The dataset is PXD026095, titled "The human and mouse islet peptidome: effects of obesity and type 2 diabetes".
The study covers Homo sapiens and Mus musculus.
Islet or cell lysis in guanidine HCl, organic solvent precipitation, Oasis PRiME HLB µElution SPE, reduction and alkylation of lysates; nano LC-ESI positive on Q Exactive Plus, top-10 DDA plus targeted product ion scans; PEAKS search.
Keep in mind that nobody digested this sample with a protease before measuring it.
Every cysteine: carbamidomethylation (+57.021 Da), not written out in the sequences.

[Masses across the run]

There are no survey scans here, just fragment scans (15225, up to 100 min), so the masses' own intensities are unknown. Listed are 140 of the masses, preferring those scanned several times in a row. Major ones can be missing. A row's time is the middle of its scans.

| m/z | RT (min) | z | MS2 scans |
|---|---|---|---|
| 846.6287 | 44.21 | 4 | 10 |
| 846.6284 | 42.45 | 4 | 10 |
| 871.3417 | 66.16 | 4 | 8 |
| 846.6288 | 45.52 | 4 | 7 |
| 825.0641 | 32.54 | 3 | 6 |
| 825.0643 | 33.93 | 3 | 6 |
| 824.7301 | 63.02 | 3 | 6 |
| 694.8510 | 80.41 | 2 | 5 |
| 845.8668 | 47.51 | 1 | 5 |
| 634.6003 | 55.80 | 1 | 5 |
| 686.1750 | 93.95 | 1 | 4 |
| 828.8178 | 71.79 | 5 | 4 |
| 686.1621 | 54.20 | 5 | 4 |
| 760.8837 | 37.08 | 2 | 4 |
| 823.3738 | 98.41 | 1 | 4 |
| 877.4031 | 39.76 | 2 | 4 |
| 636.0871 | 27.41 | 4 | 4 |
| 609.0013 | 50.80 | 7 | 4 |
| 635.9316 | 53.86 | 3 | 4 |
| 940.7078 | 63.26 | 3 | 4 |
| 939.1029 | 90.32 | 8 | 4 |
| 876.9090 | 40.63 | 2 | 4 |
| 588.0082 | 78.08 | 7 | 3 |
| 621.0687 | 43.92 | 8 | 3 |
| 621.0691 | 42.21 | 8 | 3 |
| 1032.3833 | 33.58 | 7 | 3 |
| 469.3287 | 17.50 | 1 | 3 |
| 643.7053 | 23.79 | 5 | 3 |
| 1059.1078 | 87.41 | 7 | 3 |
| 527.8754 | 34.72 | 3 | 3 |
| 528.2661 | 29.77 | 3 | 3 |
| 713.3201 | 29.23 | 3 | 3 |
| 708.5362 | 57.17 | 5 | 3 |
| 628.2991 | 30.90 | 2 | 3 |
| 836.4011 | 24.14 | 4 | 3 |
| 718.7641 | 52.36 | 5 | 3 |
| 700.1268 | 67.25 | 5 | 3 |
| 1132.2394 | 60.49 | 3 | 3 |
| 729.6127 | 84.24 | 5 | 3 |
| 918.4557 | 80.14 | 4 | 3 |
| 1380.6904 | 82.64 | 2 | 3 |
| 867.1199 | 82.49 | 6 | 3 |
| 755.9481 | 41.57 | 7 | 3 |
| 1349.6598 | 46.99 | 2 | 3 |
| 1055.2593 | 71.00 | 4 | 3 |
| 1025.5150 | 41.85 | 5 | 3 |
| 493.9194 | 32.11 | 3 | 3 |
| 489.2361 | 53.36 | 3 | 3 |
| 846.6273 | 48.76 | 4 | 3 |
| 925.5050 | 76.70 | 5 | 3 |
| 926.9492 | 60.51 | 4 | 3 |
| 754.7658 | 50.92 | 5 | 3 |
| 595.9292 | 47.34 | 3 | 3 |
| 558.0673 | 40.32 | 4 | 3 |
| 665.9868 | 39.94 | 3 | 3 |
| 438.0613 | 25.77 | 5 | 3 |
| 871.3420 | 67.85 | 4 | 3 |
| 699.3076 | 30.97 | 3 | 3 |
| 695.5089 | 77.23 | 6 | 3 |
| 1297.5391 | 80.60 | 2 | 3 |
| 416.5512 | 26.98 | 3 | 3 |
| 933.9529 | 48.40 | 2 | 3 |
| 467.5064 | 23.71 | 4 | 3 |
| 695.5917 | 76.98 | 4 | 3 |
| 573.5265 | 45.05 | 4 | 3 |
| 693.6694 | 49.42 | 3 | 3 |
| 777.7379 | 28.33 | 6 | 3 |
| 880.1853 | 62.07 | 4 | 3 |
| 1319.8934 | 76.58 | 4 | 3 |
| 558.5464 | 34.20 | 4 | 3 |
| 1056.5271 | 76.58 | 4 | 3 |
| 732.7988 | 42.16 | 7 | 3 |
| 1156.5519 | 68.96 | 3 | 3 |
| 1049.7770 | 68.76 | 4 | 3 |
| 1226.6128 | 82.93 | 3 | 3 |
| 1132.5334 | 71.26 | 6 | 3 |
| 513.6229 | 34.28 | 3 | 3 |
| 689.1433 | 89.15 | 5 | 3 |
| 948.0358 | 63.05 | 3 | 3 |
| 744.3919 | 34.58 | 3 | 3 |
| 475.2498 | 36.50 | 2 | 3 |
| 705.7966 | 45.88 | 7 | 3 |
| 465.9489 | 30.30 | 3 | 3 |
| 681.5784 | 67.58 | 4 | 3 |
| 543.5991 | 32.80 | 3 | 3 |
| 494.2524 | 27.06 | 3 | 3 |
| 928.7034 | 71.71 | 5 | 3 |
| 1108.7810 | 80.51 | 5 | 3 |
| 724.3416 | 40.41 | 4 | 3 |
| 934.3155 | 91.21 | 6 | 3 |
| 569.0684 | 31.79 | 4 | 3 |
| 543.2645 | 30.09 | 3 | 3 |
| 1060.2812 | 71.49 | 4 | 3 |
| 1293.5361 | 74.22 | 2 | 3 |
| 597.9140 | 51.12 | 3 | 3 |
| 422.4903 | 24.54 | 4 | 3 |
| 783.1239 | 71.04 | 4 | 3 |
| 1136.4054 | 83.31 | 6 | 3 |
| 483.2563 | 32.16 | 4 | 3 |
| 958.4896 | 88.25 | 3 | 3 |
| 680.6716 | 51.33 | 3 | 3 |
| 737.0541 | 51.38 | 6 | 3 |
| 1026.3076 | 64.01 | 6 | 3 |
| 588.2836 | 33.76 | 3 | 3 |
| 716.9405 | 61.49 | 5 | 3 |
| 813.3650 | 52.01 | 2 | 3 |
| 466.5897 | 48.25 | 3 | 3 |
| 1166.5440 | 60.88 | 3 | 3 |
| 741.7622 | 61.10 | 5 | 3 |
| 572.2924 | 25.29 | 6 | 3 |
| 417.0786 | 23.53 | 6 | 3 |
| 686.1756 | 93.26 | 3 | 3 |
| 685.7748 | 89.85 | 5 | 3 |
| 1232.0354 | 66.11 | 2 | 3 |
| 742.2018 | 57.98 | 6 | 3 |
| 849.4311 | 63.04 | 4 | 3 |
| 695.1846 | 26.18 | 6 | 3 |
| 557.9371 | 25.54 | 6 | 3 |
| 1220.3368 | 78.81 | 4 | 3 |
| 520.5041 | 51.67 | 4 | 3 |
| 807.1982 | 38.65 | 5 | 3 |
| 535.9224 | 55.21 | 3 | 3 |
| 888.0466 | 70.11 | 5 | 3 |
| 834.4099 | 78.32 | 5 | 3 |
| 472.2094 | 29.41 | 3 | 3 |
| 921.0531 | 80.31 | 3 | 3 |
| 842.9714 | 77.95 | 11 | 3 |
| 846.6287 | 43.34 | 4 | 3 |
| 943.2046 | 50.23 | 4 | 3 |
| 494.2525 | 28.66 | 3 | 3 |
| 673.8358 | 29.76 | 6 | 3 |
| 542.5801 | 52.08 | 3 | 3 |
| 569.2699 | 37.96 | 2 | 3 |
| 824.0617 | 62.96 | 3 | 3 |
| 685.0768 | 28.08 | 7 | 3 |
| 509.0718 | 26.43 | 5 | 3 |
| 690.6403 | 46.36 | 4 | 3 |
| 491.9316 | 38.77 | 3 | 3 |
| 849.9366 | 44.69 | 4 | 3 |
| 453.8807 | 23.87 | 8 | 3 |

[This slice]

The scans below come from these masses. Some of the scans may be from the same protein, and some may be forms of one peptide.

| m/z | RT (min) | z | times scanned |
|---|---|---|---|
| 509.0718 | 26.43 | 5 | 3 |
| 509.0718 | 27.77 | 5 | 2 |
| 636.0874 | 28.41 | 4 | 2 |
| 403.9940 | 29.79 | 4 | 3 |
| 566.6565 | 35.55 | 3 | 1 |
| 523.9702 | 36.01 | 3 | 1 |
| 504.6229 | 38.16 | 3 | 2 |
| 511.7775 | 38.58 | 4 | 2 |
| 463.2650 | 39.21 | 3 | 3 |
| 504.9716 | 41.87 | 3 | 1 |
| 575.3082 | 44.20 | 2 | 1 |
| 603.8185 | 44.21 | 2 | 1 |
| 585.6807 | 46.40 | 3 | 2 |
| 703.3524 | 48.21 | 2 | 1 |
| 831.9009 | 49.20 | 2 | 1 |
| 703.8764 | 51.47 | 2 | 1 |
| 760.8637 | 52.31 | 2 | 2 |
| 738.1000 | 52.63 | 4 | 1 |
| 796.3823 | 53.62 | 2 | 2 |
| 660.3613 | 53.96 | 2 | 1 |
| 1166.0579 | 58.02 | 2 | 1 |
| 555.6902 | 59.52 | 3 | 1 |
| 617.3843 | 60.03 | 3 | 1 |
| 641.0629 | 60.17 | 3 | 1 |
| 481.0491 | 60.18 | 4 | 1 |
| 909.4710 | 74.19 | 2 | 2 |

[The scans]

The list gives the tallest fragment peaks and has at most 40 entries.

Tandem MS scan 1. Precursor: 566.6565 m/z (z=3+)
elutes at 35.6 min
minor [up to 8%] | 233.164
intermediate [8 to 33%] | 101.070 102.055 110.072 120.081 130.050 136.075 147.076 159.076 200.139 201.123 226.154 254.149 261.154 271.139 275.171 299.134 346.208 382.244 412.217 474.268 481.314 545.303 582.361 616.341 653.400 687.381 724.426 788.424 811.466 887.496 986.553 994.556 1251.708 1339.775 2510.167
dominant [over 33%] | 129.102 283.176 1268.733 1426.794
Peak identities: 147.076 y(1), 275.171 y(2), 346.208 y(3), 474.268 y(4), 545.303 y(5), 616.341 y(6), 687.381 y(7), 788.424 y(8), 887.496 y(9), 986.553 y(10), 1268.733 y(13), 1339.775 y(14), 1426.794 y(15), 159.076 b(2), 811.466 b(9), 130.050 y(1)-NH3, 1251.708 y(13)-NH3, 254.149 b(3)-H2O, 412.217 b(5)-H2O, 994.556 b(11)-NH3, 200.139 int. AK, 201.123 int. IS, 271.139 int. AAQ, 283.176 int. PGK, 382.244 int. PGKV, 481.314 int. PGKVV, 582.361 int. PGKVVT, 101.070 immonium Q
Shortlist: {"GTISAPGKVVTAAAQAKQ": "99%"}

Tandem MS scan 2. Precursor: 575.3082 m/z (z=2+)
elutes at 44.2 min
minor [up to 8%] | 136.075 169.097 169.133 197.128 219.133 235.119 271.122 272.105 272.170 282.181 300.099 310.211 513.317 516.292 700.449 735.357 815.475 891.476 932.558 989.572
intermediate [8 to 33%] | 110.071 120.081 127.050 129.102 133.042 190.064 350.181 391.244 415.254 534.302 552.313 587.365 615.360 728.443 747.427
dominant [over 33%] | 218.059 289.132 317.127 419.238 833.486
Peak identities: 219.133 y(2), 415.254 y(4), 552.313 y(5), 833.486 y(8), 932.558 y(9), 989.572 y(10), 218.059 b(2), 317.127 b(3), 735.357 b(7), 534.302 y(5)-H2O, 815.475 y(8)-H2O, 133.042 a(1), 190.064 a(2), 289.132 a(3), 169.097 int. PA, 169.133 int. VP-CO, 197.128 int. VP, 235.119 int. HP, 282.181 int. PAI, 310.211 int. PVL, 419.238 int. PAIH, 516.292 int. PAIHP, 615.360 int. PAIHPV, 110.071 immonium H
Shortlist: {"CGVPAIHPVLS": "98%"}

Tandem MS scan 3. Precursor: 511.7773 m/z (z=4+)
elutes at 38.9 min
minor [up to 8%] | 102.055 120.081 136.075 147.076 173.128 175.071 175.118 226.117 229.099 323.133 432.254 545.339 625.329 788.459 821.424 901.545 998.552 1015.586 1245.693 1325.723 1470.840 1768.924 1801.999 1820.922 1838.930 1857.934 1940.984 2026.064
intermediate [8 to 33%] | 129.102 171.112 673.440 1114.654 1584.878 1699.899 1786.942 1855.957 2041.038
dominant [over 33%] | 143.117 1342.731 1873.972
Peak identities: 175.118 y(1), 432.254 y(3), 545.339 y(4), 788.459 y(6), 901.545 y(7), 1015.586 y(8), 1114.654 y(9), 1245.693 y(10), 1470.840 y(12), 1584.878 y(13), 1699.899 y(14), 1786.942 y(15), 1873.972 y(16), 625.329 y(16)+++, 171.112 b(2), 998.552 y(8)-NH3, 1325.723 y(11)-NH3, 1768.924 y(15)-H2O, 1855.957 y(16)-H2O, 143.117 a(2), 147.076 int. SS-CO, 175.071 int. SS, 229.099 int. PM, 102.055 immonium E
Shortlist: {"GLSSDNKPMVNLDKLKER": "99%"}

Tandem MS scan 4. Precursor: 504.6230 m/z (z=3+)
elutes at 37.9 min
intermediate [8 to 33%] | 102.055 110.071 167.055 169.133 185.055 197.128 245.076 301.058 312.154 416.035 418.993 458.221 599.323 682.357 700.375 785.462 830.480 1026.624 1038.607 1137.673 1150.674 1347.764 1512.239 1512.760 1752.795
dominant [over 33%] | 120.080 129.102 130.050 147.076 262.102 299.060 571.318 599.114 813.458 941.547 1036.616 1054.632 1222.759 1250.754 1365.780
Peak identities: 147.076 y(1), 262.102 y(2), 458.221 y(4), 599.323 b(6), 700.375 b(7), 813.458 b(8), 941.547 b(9), 1054.632 b(10), 1250.754 b(12), 1365.780 b(13), 130.050 y(1)-NH3, 245.076 y(2)-NH3, 682.357 b(7)-H2O, 1036.616 b(10)-H2O, 1347.764 b(13)-H2O, 785.462 a(8), 1222.759 a(12), 169.133 int. PV-CO, 197.128 int. PV, 312.154 int. PVD
Shortlist: {"GRKDAATIKLPVDQ": "99%"}

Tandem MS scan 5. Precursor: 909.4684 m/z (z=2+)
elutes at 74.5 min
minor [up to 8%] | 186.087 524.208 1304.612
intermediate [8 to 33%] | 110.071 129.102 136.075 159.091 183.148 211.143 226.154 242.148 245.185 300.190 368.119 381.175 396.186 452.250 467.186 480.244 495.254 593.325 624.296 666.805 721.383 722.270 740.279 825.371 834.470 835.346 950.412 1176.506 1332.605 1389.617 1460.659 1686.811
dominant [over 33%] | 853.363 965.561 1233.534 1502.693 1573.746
Peak identities: 245.185 y(2), 965.561 y(10), 368.119 b(3), 467.186 b(4), 524.208 b(5), 740.279 b(7), 853.363 b(8), 950.412 b(9), 1176.506 b(11), 1233.534 b(12), 1332.605 b(13), 666.805 b(13)++, 1502.693 b(15), 1573.746 b(16), 1686.811 b(17), 722.270 b(7)-H2O, 835.346 b(8)-H2O, 825.371 a(8), 1304.612 a(13), 183.148 int. LP-CO, 211.143 int. LP, 242.148 int. LGA, 381.175 int. PPEG, 480.244 int. PPEGV, 593.325 int. PPEGVL, 110.071 immonium H
Shortlist: {"DHDVGSELPPEGVLGALL": "98%"}

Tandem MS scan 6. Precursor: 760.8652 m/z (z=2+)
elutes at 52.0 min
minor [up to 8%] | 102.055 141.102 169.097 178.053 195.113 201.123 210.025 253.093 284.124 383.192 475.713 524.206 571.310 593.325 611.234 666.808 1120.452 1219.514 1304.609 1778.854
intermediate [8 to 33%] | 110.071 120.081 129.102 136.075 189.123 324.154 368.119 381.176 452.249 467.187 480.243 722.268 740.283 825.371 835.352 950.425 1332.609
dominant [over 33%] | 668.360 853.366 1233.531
Relative to scan 5, this peptide measures about 297.21 Da lighter. The peaks in common include that scan's b(4), b(5), b(7), b(8), b(9), b(12), b(13) and b(13)++. Shifted by that mass: scan 5's y(10) to 668.360 (y(7) here).
Peak identities: 189.123 y(2), 571.310 y(6), 668.360 y(7), 253.093 b(2), 368.119 b(3), 467.187 b(4), 524.206 b(5), 740.283 b(7), 853.366 b(8), 950.425 b(9), 475.713 b(9)++, 1233.531 b(12), 1332.609 b(13), 666.808 b(13)++, 722.268 b(7)-H2O, 835.352 b(8)-H2O, 825.371 a(8), 1304.609 a(13), 195.113 int. PP, 284.124 int. PEG, 324.154 int. PPE, 381.176 int. PPEG, 383.192 int. PEGV, 480.243 int. PPEGV, 593.325 int. PPEGVL, 102.055 immonium E, 110.071 immonium H
Shortlist: {"DHDVGSELPPEGVLG": "99%"}

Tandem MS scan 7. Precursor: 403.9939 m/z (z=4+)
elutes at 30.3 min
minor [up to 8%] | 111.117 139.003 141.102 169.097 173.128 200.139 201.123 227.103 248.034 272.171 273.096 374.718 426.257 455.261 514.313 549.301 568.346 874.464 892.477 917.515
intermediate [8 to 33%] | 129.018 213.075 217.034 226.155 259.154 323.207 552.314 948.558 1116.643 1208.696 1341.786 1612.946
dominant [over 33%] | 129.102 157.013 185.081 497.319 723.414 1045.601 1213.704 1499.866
Peak identities: 497.319 y(4), 723.414 y(6), 426.257 y(7)++, 948.558 y(8), 1341.786 y(12), 1499.866 y(14), 201.123 b(2), 568.346 b(6), 1116.643 b(11), 1213.704 b(12), 129.102 y(1)-H2O, 226.155 y(2)-H2O, 173.128 a(2), 1612.946 prec, 141.102 int. PA-CO, 169.097 int. PA, 200.139 int. AK, 227.103 int. PE, 323.207 int. PPK, 549.301 int. PPKPE
Shortlist: {"LSAKPAPPKPEPRPK": "75%", "LSAKPAPPKPEPKPR": "15%"}

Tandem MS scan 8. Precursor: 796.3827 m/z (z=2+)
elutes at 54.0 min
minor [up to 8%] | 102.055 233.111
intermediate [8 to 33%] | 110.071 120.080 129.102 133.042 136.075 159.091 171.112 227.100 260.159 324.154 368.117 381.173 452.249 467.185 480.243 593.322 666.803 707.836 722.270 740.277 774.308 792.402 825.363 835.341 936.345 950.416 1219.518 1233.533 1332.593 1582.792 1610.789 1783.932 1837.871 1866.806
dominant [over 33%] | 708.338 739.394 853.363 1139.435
Compared with scan 6, the neutral mass is about 71.04 Da heavier. The peaks in common include scan 6's b(3), b(4), b(7), b(8), b(9), b(12), b(13) and b(13)++. Shifted by that mass: scan 6's y(2) to 260.159 (y(3) here), y(7) to 739.394 (y(8) here).
Peak identities: 260.159 y(3), 739.394 y(8), 368.117 b(3), 467.185 b(4), 740.277 b(7), 853.363 b(8), 950.416 b(9), 1233.533 b(12), 1332.593 b(13), 666.803 b(13)++, 722.270 b(7)-H2O, 825.363 a(8), 171.112 int. LG, 227.100 int. PE, 324.154 int. PPE, 381.173 int. PPEG, 480.243 int. PPEGV, 593.322 int. PPEGVL, 102.055 immonium E, 110.071 immonium H
Shortlist: {"DHDVGSELPPEGVLGA": "90%"}

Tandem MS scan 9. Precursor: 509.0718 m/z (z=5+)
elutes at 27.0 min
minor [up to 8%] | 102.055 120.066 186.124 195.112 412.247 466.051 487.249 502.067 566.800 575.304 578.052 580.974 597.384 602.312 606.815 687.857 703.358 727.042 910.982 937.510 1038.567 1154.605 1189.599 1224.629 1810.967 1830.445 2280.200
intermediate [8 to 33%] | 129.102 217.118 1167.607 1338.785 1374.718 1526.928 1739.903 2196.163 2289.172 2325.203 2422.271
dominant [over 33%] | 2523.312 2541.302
Peak identities: 120.066 y(1), 217.118 y(2), 602.312 y(5), 703.358 y(6), 1189.599 y(11), 1374.718 y(13), 687.857 y(13)++, 597.384 b(5), 412.247 b(7)++, 937.510 b(8), 1038.567 b(9), 1167.607 b(10), 1224.629 b(11), 1739.903 b(16), 2196.163 b(20), 2325.203 b(21), 2422.271 b(22), 102.055 y(1)-H2O, 575.304 b(10)-H2O++, 910.982 b(17)-H2O++, 1154.605 b(21)-NH3++, 487.249 int. TKQE
Shortlist: {"PKRKSPENTEGKDGSKVTKQEPT": "99%"}

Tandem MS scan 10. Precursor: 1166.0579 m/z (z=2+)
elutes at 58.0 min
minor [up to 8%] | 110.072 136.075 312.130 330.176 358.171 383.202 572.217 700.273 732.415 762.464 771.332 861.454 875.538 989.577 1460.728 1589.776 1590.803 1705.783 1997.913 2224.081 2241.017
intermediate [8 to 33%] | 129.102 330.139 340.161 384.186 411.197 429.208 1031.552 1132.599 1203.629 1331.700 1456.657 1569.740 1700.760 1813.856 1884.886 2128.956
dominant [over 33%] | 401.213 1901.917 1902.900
Peak identities: 732.415 y(6), 861.454 y(7), 1031.552 y(9), 1132.599 y(10), 1203.629 y(11), 1331.700 y(12), 1460.728 y(13), 1589.776 y(14), 1902.900 y(17), 330.139 b(5), 429.208 b(6), 1884.886 b(19), 1997.913 b(20), 2128.956 b(21), 312.130 b(5)-H2O, 411.197 b(6)-H2O, 2224.081 b(22)-H2O, 401.213 a(6), 358.171 int. QATG, 572.217 int. PTDEE, 700.273 int. PTDEEQ
Shortlist: {"ASGGGVPTDEEQATGLEREIMLA": "50%", "ASGGGVPTDEEQATGLEREIMIA": "50%"}

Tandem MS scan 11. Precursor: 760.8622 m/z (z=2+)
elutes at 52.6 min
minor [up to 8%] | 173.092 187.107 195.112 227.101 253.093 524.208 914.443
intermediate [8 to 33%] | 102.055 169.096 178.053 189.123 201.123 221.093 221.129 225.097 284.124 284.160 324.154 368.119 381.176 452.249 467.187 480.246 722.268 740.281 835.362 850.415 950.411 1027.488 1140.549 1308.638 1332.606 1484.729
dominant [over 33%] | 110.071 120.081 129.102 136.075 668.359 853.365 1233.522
Same precursor as scan 6. The peaks in common include scan 6's b(5), b(7), b(8), b(9), b(12), b(13), y(2) and y(7).
Peak identities: 189.123 y(2), 668.359 y(7), 253.093 b(2), 368.119 b(3), 467.187 b(4), 524.208 b(5), 740.281 b(7), 853.365 b(8), 950.411 b(9), 1233.522 b(12), 1332.606 b(13), 722.268 b(7)-H2O, 835.362 b(8)-H2O, 225.097 a(2), 195.112 int. PP, 227.101 int. PE, 284.124 int. PEG, 324.154 int. PPE, 381.176 int. PPEG, 480.246 int. PPEGV, 102.055 immonium E, 110.071 immonium H
Shortlist: {"DHDVGSELPPEGVLG": "99%"}

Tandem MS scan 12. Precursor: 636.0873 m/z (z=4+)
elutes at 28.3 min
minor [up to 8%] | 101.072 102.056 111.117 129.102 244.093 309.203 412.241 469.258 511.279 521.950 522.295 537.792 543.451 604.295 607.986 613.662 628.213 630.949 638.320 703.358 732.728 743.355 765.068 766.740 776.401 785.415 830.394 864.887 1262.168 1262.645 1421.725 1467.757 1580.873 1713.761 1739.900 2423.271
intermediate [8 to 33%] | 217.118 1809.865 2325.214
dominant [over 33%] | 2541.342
Same neutral mass as scan 9, in a different charge state. Recurring here: that scan's b(7)++, b(16), b(21), y(2) and y(6).
Peak identities: 217.118 y(2), 703.358 y(6), 537.792 y(10)++, 412.241 b(7)++, 469.258 b(8)++, 1467.757 b(13), 1739.900 b(16), 613.662 b(17)+++, 732.728 b(20)+++, 2325.214 b(21), 102.056 y(1)-H2O, 511.279 b(9)-NH3++, 101.072 immonium Q
Shortlist: {"PKRKSPENTEGKDGSKVTKQEPT": "90%"}

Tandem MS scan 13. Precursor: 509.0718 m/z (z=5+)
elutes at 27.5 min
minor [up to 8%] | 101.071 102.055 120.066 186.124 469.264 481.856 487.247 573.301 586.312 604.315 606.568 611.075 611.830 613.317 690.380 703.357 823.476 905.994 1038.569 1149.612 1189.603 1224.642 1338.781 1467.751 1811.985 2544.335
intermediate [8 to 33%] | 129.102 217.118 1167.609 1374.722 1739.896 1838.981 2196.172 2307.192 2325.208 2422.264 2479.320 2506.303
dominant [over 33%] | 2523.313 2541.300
Same precursor as scan 9. The peaks in common include that scan's b(20), b(21), b(22), y(1), y(2), y(6), y(11) and y(13).
Peak identities: 120.066 y(1), 217.118 y(2), 703.357 y(6), 1189.603 y(11), 1374.722 y(13), 823.476 b(7), 469.264 b(8)++, 1038.569 b(9), 1167.609 b(10), 1224.642 b(11), 1467.751 b(13), 1739.896 b(16), 1838.981 b(17), 2196.172 b(20), 2325.208 b(21), 2422.264 b(22), 102.055 y(1)-H2O, 2307.192 b(21)-H2O, 186.124 int. GK, 487.247 int. TKQE, 101.071 immonium Q
Shortlist: {"PKRKSPENTEGKDGSKVTKQEPT": "99%"}

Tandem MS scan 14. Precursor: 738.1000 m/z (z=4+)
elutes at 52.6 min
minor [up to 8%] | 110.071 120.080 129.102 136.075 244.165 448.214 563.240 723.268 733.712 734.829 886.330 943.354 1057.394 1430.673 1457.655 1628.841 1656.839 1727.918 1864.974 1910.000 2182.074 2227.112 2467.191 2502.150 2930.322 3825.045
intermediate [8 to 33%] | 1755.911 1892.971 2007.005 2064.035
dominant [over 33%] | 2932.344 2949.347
Peak identities: 448.214 y(4), 563.240 y(5), 723.268 y(6), 886.330 y(7), 943.354 y(8), 1057.394 y(9), 1430.673 b(11), 1656.839 b(13), 1755.911 b(14), 1892.971 b(15), 2007.005 b(16), 2064.035 b(17), 2227.112 b(18), 2502.150 b(20), 1628.841 a(13), 1727.918 a(14), 1864.974 a(15), 2949.347 prec, 110.071 immonium H, 136.075 immonium Y
Shortlist: {"(-17.03)-QEELCLARQYRLIVHNGYCDGRSE": "90%"}

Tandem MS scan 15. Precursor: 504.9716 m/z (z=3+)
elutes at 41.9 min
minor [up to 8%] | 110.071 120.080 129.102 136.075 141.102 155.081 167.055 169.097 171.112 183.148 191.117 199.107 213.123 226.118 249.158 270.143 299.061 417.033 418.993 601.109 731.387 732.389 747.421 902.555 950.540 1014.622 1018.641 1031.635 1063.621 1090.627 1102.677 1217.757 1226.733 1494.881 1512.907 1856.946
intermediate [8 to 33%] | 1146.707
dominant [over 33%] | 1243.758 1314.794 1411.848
Peak identities: 213.123 y(2), 1018.641 y(9), 1146.707 y(10), 1243.758 y(11), 1314.794 y(12), 1411.848 y(13), 199.107 b(2), 270.143 b(3), 902.555 y(8)-NH3, 1226.733 y(11)-NH3, 171.112 a(2), 141.102 int. PA-CO, 169.097 int. PA, 226.118 int. PQ
Shortlist: {"TPAPQVPARRLLPP": "90%"}

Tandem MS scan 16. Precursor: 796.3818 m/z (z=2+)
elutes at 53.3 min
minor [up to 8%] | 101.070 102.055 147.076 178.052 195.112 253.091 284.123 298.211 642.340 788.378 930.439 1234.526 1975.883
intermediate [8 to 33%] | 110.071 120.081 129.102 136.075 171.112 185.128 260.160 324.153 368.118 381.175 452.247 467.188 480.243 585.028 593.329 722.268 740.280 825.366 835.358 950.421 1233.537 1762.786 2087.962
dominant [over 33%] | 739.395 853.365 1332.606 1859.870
Same precursor as scan 8. Recurring here: scan 8's b(4), b(7), b(8), b(9), b(12), b(13), y(3) and y(8).
Peak identities: 147.076 y(2), 260.160 y(3), 642.340 y(7), 739.395 y(8), 253.091 b(2), 368.118 b(3), 467.188 b(4), 740.280 b(7), 853.365 b(8), 950.421 b(9), 1233.537 b(12), 1332.606 b(13), 722.268 b(7)-H2O, 835.358 b(8)-H2O, 825.366 a(8), 171.112 int. LG, 195.112 int. PP, 284.123 int. PEG, 324.153 int. PPE, 381.175 int. PPEG, 480.243 int. PPEGV, 593.329 int. PPEGVL, 102.055 immonium E, 110.071 immonium H
Shortlist: {"DHDVGSELPPEGVLGA": "99%"}

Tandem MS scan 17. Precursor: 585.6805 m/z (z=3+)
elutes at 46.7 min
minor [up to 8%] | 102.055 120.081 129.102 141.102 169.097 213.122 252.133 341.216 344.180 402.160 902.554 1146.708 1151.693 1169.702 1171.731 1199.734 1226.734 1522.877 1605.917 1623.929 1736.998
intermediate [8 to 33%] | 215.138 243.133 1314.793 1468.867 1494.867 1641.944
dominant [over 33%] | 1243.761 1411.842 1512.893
Relative to scan 15, the neutral mass is about 242.13 Da heavier. Recurring here: that scan's y(2), y(10), y(11), y(12) and y(13).
Peak identities: 213.122 y(2), 1146.708 y(10), 1243.761 y(11), 1314.793 y(12), 1411.842 y(13), 1512.893 y(14), 1641.944 y(15), 243.133 b(2), 344.180 b(3), 902.554 y(8)-NH3, 1226.734 y(11)-NH3, 1623.929 y(15)-H2O, 215.138 a(2), 141.102 int. PA-CO, 169.097 int. PA, 102.055 immonium E
Shortlist: {"LETPAPQVPARRLLPP": "90%"}

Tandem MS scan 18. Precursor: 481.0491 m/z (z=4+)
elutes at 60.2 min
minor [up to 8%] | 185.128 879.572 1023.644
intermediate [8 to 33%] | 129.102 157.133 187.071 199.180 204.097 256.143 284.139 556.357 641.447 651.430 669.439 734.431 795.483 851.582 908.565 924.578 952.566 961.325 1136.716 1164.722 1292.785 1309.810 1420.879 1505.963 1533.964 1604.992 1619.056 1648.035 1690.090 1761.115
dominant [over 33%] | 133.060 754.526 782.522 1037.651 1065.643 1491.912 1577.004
Peak identities: 133.060 y(1), 204.097 y(2), 556.357 b(5), 669.439 b(6), 782.522 b(7), 879.572 b(8), 1065.643 b(9), 1164.722 b(10), 1292.785 b(11), 1420.879 b(12), 1533.964 b(13), 187.071 y(2)-NH3, 651.430 b(6)-H2O, 641.447 a(6), 754.526 a(7), 851.582 a(8), 1505.963 a(13), 157.133 int. LA-CO, 185.128 int. LA, 256.143 int. PW-CO, 284.139 int. PW
Shortlist: {"ARVTKLIPWVQKILAAN": "99%"}

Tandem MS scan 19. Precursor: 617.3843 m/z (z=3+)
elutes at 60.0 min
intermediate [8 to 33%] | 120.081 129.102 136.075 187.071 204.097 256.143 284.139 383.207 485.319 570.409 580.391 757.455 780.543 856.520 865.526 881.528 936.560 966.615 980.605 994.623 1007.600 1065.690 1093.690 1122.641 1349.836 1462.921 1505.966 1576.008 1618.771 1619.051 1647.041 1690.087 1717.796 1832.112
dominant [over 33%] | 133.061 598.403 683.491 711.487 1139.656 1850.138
Against scan 18, the neutral mass is about 71.04 Da lighter. The peaks in common include that scan's y(1) and y(2). Shifted by that mass: scan 18's b(5) to 485.319 (b(4) here), b(6) to 598.403 (b(5) here), b(7) to 711.487 (b(6) here), b(9) to 994.623 (b(8) here), b(10) to 1093.690 (b(9) here).
Peak identities: 133.061 y(1), 204.097 y(2), 757.455 y(7), 856.520 y(8), 1139.656 y(10), 485.319 b(4), 598.403 b(5), 711.487 b(6), 994.623 b(8), 1093.690 b(9), 1349.836 b(11), 1462.921 b(12), 1576.008 b(13), 1647.041 b(14), 187.071 y(2)-NH3, 120.081 b(2)-NH3++, 580.391 b(5)-H2O, 570.409 a(5), 683.491 a(6), 1065.690 a(9), 1619.051 a(14), 1850.138 prec, 256.143 int. PW-CO, 284.139 int. PW, 383.207 int. PWV
Shortlist: {"RVTKLIPWVQKILAAN": "99%"}

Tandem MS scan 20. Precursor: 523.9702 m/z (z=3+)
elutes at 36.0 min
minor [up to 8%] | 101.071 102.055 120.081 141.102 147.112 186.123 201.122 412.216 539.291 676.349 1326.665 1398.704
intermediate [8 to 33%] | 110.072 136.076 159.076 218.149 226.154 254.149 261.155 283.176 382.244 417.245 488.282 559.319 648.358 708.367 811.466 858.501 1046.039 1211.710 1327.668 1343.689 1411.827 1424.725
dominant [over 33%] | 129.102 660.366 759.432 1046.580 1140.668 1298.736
Compared with scan 1, this peptide measures about 128.06 Da lighter. Shared peaks include scan 1's b(2) and b(9). Moved by the same mass: scan 1's y(2) to 147.112 (y(1) here), y(3) to 218.149 (y(2) here), y(5) to 417.245 (y(4) here), y(6) to 488.282 (y(5) here), y(7) to 559.319 (y(6) here).
Peak identities: 147.112 y(1), 218.149 y(2), 417.245 y(4), 488.282 y(5), 559.319 y(6), 660.366 y(7), 759.432 y(8), 858.501 y(9), 1140.668 y(12), 1211.710 y(13), 1298.736 y(14), 1411.827 y(15), 159.076 b(2), 811.466 b(9), 129.102 y(1)-H2O, 201.122 y(2)-NH3, 254.149 b(3)-H2O, 412.216 b(5)-H2O, 186.123 int. GK, 283.176 int. PGK, 382.244 int. PGKV, 101.071 immonium Q
Shortlist: {"GTISAPGKVVTAAAQAK": "99%"}

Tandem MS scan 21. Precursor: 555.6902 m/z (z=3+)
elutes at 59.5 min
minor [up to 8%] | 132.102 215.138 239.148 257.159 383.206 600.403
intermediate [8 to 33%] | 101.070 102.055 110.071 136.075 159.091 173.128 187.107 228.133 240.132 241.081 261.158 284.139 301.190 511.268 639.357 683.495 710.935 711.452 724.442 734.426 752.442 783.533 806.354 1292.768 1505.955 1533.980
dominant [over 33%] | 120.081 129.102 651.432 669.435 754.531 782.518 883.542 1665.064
Against scan 18, the neutral mass is about 256.12 Da lighter. Recurring here: that scan's b(6), b(7), b(11) and b(13).
Peak identities: 132.102 y(1), 600.403 y(5), 883.542 y(7), 669.435 b(6), 782.518 b(7), 1292.768 b(11), 710.935 b(12)++, 1533.980 b(13), 651.432 b(6)-H2O, 1505.955 a(13), 383.206 int. PWV, 639.357 int. PWVQK, 752.442 int. PWVQKI, 101.070 immonium Q, 159.091 immonium W
Shortlist: {"ARVTKLIPWVQKIL": "90%"}

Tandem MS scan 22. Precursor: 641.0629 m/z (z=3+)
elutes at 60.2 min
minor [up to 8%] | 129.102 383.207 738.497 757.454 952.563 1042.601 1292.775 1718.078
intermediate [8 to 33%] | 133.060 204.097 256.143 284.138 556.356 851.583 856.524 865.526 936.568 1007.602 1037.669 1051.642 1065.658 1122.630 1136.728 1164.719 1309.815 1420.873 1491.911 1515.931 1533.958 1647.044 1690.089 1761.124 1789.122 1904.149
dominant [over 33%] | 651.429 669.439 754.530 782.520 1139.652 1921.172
The same neutral mass as scan 18, in a different charge state and at about the same time. Shared peaks include that scan's b(7), b(9), b(10), b(11), b(12), b(13), y(1) and y(2).
Peak identities: 133.060 y(1), 204.097 y(2), 757.454 y(7), 856.524 y(8), 1042.601 y(9), 1139.652 y(10), 556.356 b(5), 669.439 b(6), 782.520 b(7), 1065.658 b(9), 1164.719 b(10), 1292.775 b(11), 1420.873 b(12), 1533.958 b(13), 1647.044 b(14), 1718.078 b(15), 1789.122 b(16), 1122.630 y(10)-NH3, 651.429 b(6)-H2O, 754.530 a(7), 1136.728 a(10), 1690.089 a(15), 1761.124 a(16), 1921.172 prec, 256.143 int. PW-CO, 284.138 int. PW, 383.207 int. PWV
Shortlist: {"ARVTKLIPWVQKILAAN": "99%"}

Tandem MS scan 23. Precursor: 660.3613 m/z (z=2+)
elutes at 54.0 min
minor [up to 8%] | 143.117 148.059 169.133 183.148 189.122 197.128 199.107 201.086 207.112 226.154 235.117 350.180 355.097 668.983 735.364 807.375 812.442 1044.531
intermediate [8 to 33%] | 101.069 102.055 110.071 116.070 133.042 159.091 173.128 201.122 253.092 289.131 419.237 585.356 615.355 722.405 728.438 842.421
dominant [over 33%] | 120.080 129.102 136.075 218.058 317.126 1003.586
Relative to scan 2, this peptide measures about 170.11 Da heavier. Shared peaks include that scan's b(2), b(3) and b(7). Shifted by that mass: scan 2's y(4) to 585.356 (y(6) here), y(5) to 722.405 (y(7) here), y(8) to 1003.586 (y(10) here).
Peak identities: 189.122 y(2), 585.356 y(6), 722.405 y(7), 1003.586 y(10), 218.058 b(2), 317.126 b(3), 735.364 b(7), 133.042 a(1), 289.131 a(3), 169.133 int. VP-CO, 173.128 int. LS-CO, 197.128 int. VP, 201.122 int. LS, 235.117 int. HP, 419.237 int. PAIH, 615.355 int. PAIHPV, 110.071 immonium H
Shortlist: {"CGVPAIHPVLSGL": "90%"}

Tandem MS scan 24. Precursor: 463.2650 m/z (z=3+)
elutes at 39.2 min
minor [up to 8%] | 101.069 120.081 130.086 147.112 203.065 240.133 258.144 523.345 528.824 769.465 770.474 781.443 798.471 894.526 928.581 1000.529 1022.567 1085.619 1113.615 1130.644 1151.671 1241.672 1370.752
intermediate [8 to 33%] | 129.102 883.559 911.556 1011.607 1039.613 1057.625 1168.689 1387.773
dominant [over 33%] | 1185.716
Peak identities: 147.112 y(1), 1130.644 y(10), 258.144 b(2), 1000.529 b(9), 1113.615 b(10), 1241.672 b(11), 129.102 y(1)-H2O, 130.086 y(1)-NH3, 240.133 b(2)-H2O, 1085.619 a(10), 1387.773 prec, 101.069 immonium Q
Shortlist: {"KETQEGIITIQK": "85%"}

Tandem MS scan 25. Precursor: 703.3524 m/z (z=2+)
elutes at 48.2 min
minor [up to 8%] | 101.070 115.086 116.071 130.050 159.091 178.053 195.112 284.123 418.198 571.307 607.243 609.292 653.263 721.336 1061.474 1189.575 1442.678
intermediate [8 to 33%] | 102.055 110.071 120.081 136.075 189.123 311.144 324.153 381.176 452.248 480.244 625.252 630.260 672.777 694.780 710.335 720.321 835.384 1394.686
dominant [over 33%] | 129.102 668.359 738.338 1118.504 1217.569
Compared with scan 11, the neutral mass is about 115.02 Da lighter. The peaks in common include that scan's y(2) and y(7). Moved by the same mass: that scan's b(7) to 625.252 (b(6) here), b(8) to 738.338 (b(7) here), b(9) to 835.384 (b(8) here), b(12) to 1118.504 (b(11) here), b(13) to 1217.569 (b(12) here).
Peak identities: 189.123 y(2), 571.307 y(6), 668.359 y(7), 625.252 b(6), 738.338 b(7), 835.384 b(8), 418.198 b(8)++, 1061.474 b(10), 1118.504 b(11), 1217.569 b(12), 609.292 b(12)++, 607.243 b(6)-H2O, 720.321 b(7)-H2O, 1189.575 a(12), 195.112 int. PP, 284.123 int. PEG, 324.153 int. PPE, 381.176 int. PPEG, 480.244 int. PPEGV, 102.055 immonium E, 110.071 immonium H
Shortlist: {"HDVGSELPPEGVLG": "90%"}

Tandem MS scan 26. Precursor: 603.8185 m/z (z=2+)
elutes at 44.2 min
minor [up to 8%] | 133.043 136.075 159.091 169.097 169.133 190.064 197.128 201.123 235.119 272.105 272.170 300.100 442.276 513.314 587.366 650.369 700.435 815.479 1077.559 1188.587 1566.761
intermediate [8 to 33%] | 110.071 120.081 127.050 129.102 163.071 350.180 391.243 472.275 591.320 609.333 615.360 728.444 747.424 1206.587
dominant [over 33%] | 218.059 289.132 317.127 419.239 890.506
Compared with scan 2, this peptide measures about 57.02 Da heavier. The peaks in common include scan 2's b(2) and b(3). Shifted by that mass: scan 2's y(4) to 472.275 (y(5) here), y(5) to 609.333 (y(6) here), y(8) to 890.506 (y(9) here).
Peak identities: 163.071 y(2), 472.275 y(5), 609.333 y(6), 890.506 y(9), 218.059 b(2), 317.127 b(3), 591.320 y(6)-H2O, 133.043 a(1), 190.064 a(2), 289.132 a(3), 169.097 int. PA, 169.133 int. VP-CO, 197.128 int. VP, 201.123 int. LS, 235.119 int. HP, 419.239 int. PAIH, 615.360 int. PAIHPV, 110.071 immonium H
Shortlist: {"CGVPAIHPVLSG": "90%"}

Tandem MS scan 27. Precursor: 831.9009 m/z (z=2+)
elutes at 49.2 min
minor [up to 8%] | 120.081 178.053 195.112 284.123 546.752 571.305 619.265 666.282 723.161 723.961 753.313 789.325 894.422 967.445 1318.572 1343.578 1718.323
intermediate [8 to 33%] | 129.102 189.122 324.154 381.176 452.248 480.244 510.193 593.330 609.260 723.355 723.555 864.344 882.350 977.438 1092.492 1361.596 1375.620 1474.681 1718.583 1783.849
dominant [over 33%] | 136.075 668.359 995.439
Relative to scan 6, this peptide measures about 142.07 Da heavier. The peaks in common include that scan's y(2), y(6) and y(7). Shifted by that mass: that scan's b(3) to 510.193 (b(5) here), b(4) to 609.260 (b(6) here), b(5) to 666.282 (b(7) here), b(7) to 882.350 (b(9) here), b(8) to 995.439 (b(10) here).
Peak identities: 189.122 y(2), 571.305 y(6), 668.359 y(7), 510.193 b(5), 609.260 b(6), 666.282 b(7), 753.313 b(8), 882.350 b(9), 995.439 b(10), 1092.492 b(11), 546.752 b(11)++, 1375.620 b(14), 1474.681 b(15), 864.344 b(9)-H2O, 977.438 b(10)-H2O, 967.445 a(10), 195.112 int. PP, 284.123 int. PEG, 324.154 int. PPE, 381.176 int. PPEG, 480.244 int. PPEGV, 593.330 int. PPEGVL
Shortlist: {"AADHDVGSELPPEGVLG": "99%"}

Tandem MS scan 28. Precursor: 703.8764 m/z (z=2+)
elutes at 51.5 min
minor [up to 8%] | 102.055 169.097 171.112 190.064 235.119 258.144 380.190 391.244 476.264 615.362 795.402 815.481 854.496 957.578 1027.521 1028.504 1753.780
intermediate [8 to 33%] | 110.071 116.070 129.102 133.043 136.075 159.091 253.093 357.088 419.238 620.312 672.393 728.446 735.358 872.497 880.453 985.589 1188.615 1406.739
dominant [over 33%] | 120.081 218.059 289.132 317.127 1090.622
Relative to scan 23, this peptide measures about 87.03 Da heavier. The peaks in common include scan 23's b(2), b(3) and b(7). Moved by the same mass: scan 23's y(6) to 672.393 (y(7) here), y(10) to 1090.622 (y(11) here).
Peak identities: 672.393 y(7), 1090.622 y(11), 218.059 b(2), 317.127 b(3), 735.358 b(7), 1188.615 b(12), 258.144 y(3)-H2O, 133.043 a(1), 190.064 a(2), 289.132 a(3), 1406.739 prec, 169.097 int. PA, 171.112 int. GL, 235.119 int. HP, 419.238 int. PAIH, 615.362 int. PAIHPV, 110.071 immonium H
Shortlist: {"CGVPAIHPVLSGLS": "90%"}

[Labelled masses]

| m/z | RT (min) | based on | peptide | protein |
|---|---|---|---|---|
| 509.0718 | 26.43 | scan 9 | PKRKSPENTEGKDGSKVTKQEPT | HMGN3 |
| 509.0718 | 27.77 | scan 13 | PKRKSPENTEGKDGSKVTKQEPT | HMGN3 |
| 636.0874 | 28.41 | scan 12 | PKRKSPENTEGKDGSKVTKQEPT | HMGN3 |
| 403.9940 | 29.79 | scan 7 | LSAKPAPPKPEPRPK (uncertain) | - |
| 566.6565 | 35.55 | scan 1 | GTISAPGKVVTAAAQAKQ | TCOF1 |
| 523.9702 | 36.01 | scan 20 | GTISAPGKVVTAAAQAK | TCOF1 |
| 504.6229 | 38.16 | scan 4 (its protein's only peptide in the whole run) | GRKDAATIKLPVDQ | TRIQK (rests on one peptide) |
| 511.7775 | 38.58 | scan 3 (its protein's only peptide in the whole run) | GLSSDNKPMVNLDKLKER | SARNP (rests on one peptide) |
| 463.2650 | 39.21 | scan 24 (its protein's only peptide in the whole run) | KETQEGIITIQK | CDH7 (rests on one peptide) |
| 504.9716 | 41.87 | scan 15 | TPAPQVPARRLLPP | PCSK1N |
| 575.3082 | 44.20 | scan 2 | CGVPAIHPVLS | CTRB1 (or a close relative) |
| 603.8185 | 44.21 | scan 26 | CGVPAIHPVLSG | CTRB1 (or a close relative) |
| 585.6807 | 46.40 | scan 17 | LETPAPQVPARRLLPP | PCSK1N |
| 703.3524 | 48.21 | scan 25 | HDVGSELPPEGVLG | PCSK1N |
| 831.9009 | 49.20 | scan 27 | AADHDVGSELPPEGVLG | PCSK1N |
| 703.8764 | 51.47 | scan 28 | CGVPAIHPVLSGLS | CTRB1 (or a close relative) |
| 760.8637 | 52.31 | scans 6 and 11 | DHDVGSELPPEGVLG | PCSK1N |
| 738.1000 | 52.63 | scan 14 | (-17.03)-QEELCLARQYRLIVHNGYCDGRSE | RBP4 |
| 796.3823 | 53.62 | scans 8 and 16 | DHDVGSELPPEGVLGA | PCSK1N |
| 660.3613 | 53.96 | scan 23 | CGVPAIHPVLSGL | CTRB1 (or a close relative) |
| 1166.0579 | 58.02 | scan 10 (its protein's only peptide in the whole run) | ASGGGVPTDEEQATGLEREIMLA (I or L uncertain) | COX5B (rests on one peptide) |
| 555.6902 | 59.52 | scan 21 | ARVTKLIPWVQKIL | CTRB1 |
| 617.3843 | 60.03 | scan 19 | RVTKLIPWVQKILAAN | CTRB1 |
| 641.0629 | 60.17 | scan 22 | ARVTKLIPWVQKILAAN | CTRB1 |
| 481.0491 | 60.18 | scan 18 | ARVTKLIPWVQKILAAN | CTRB1 |
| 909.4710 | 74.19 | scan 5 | DHDVGSELPPEGVLGALL | PCSK1N |

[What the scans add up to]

- Scans 1 and 20: 2 peptides of Treacle protein (TCOF1, Q13428, Homo sapiens). These scans cover residues 804-821 of its 1488 residues.
- Scans 2, 18, 19, 21, 22, 23, 26 and 28: 7 peptides of Chymotrypsinogen B (CTRB1, P17538, Homo sapiens). These scans cover residues 19-32 and 247-263 of its 263 residues. 4 of the peptides could also come from a close relative.
- Scans 5, 6, 8, 11, 15, 16, 17, 25 and 27: 7 peptides of ProSAAS (PCSK1N, Q9UHG2, Homo sapiens). These scans cover residues 221-240 and 245-260 of its 260 residues.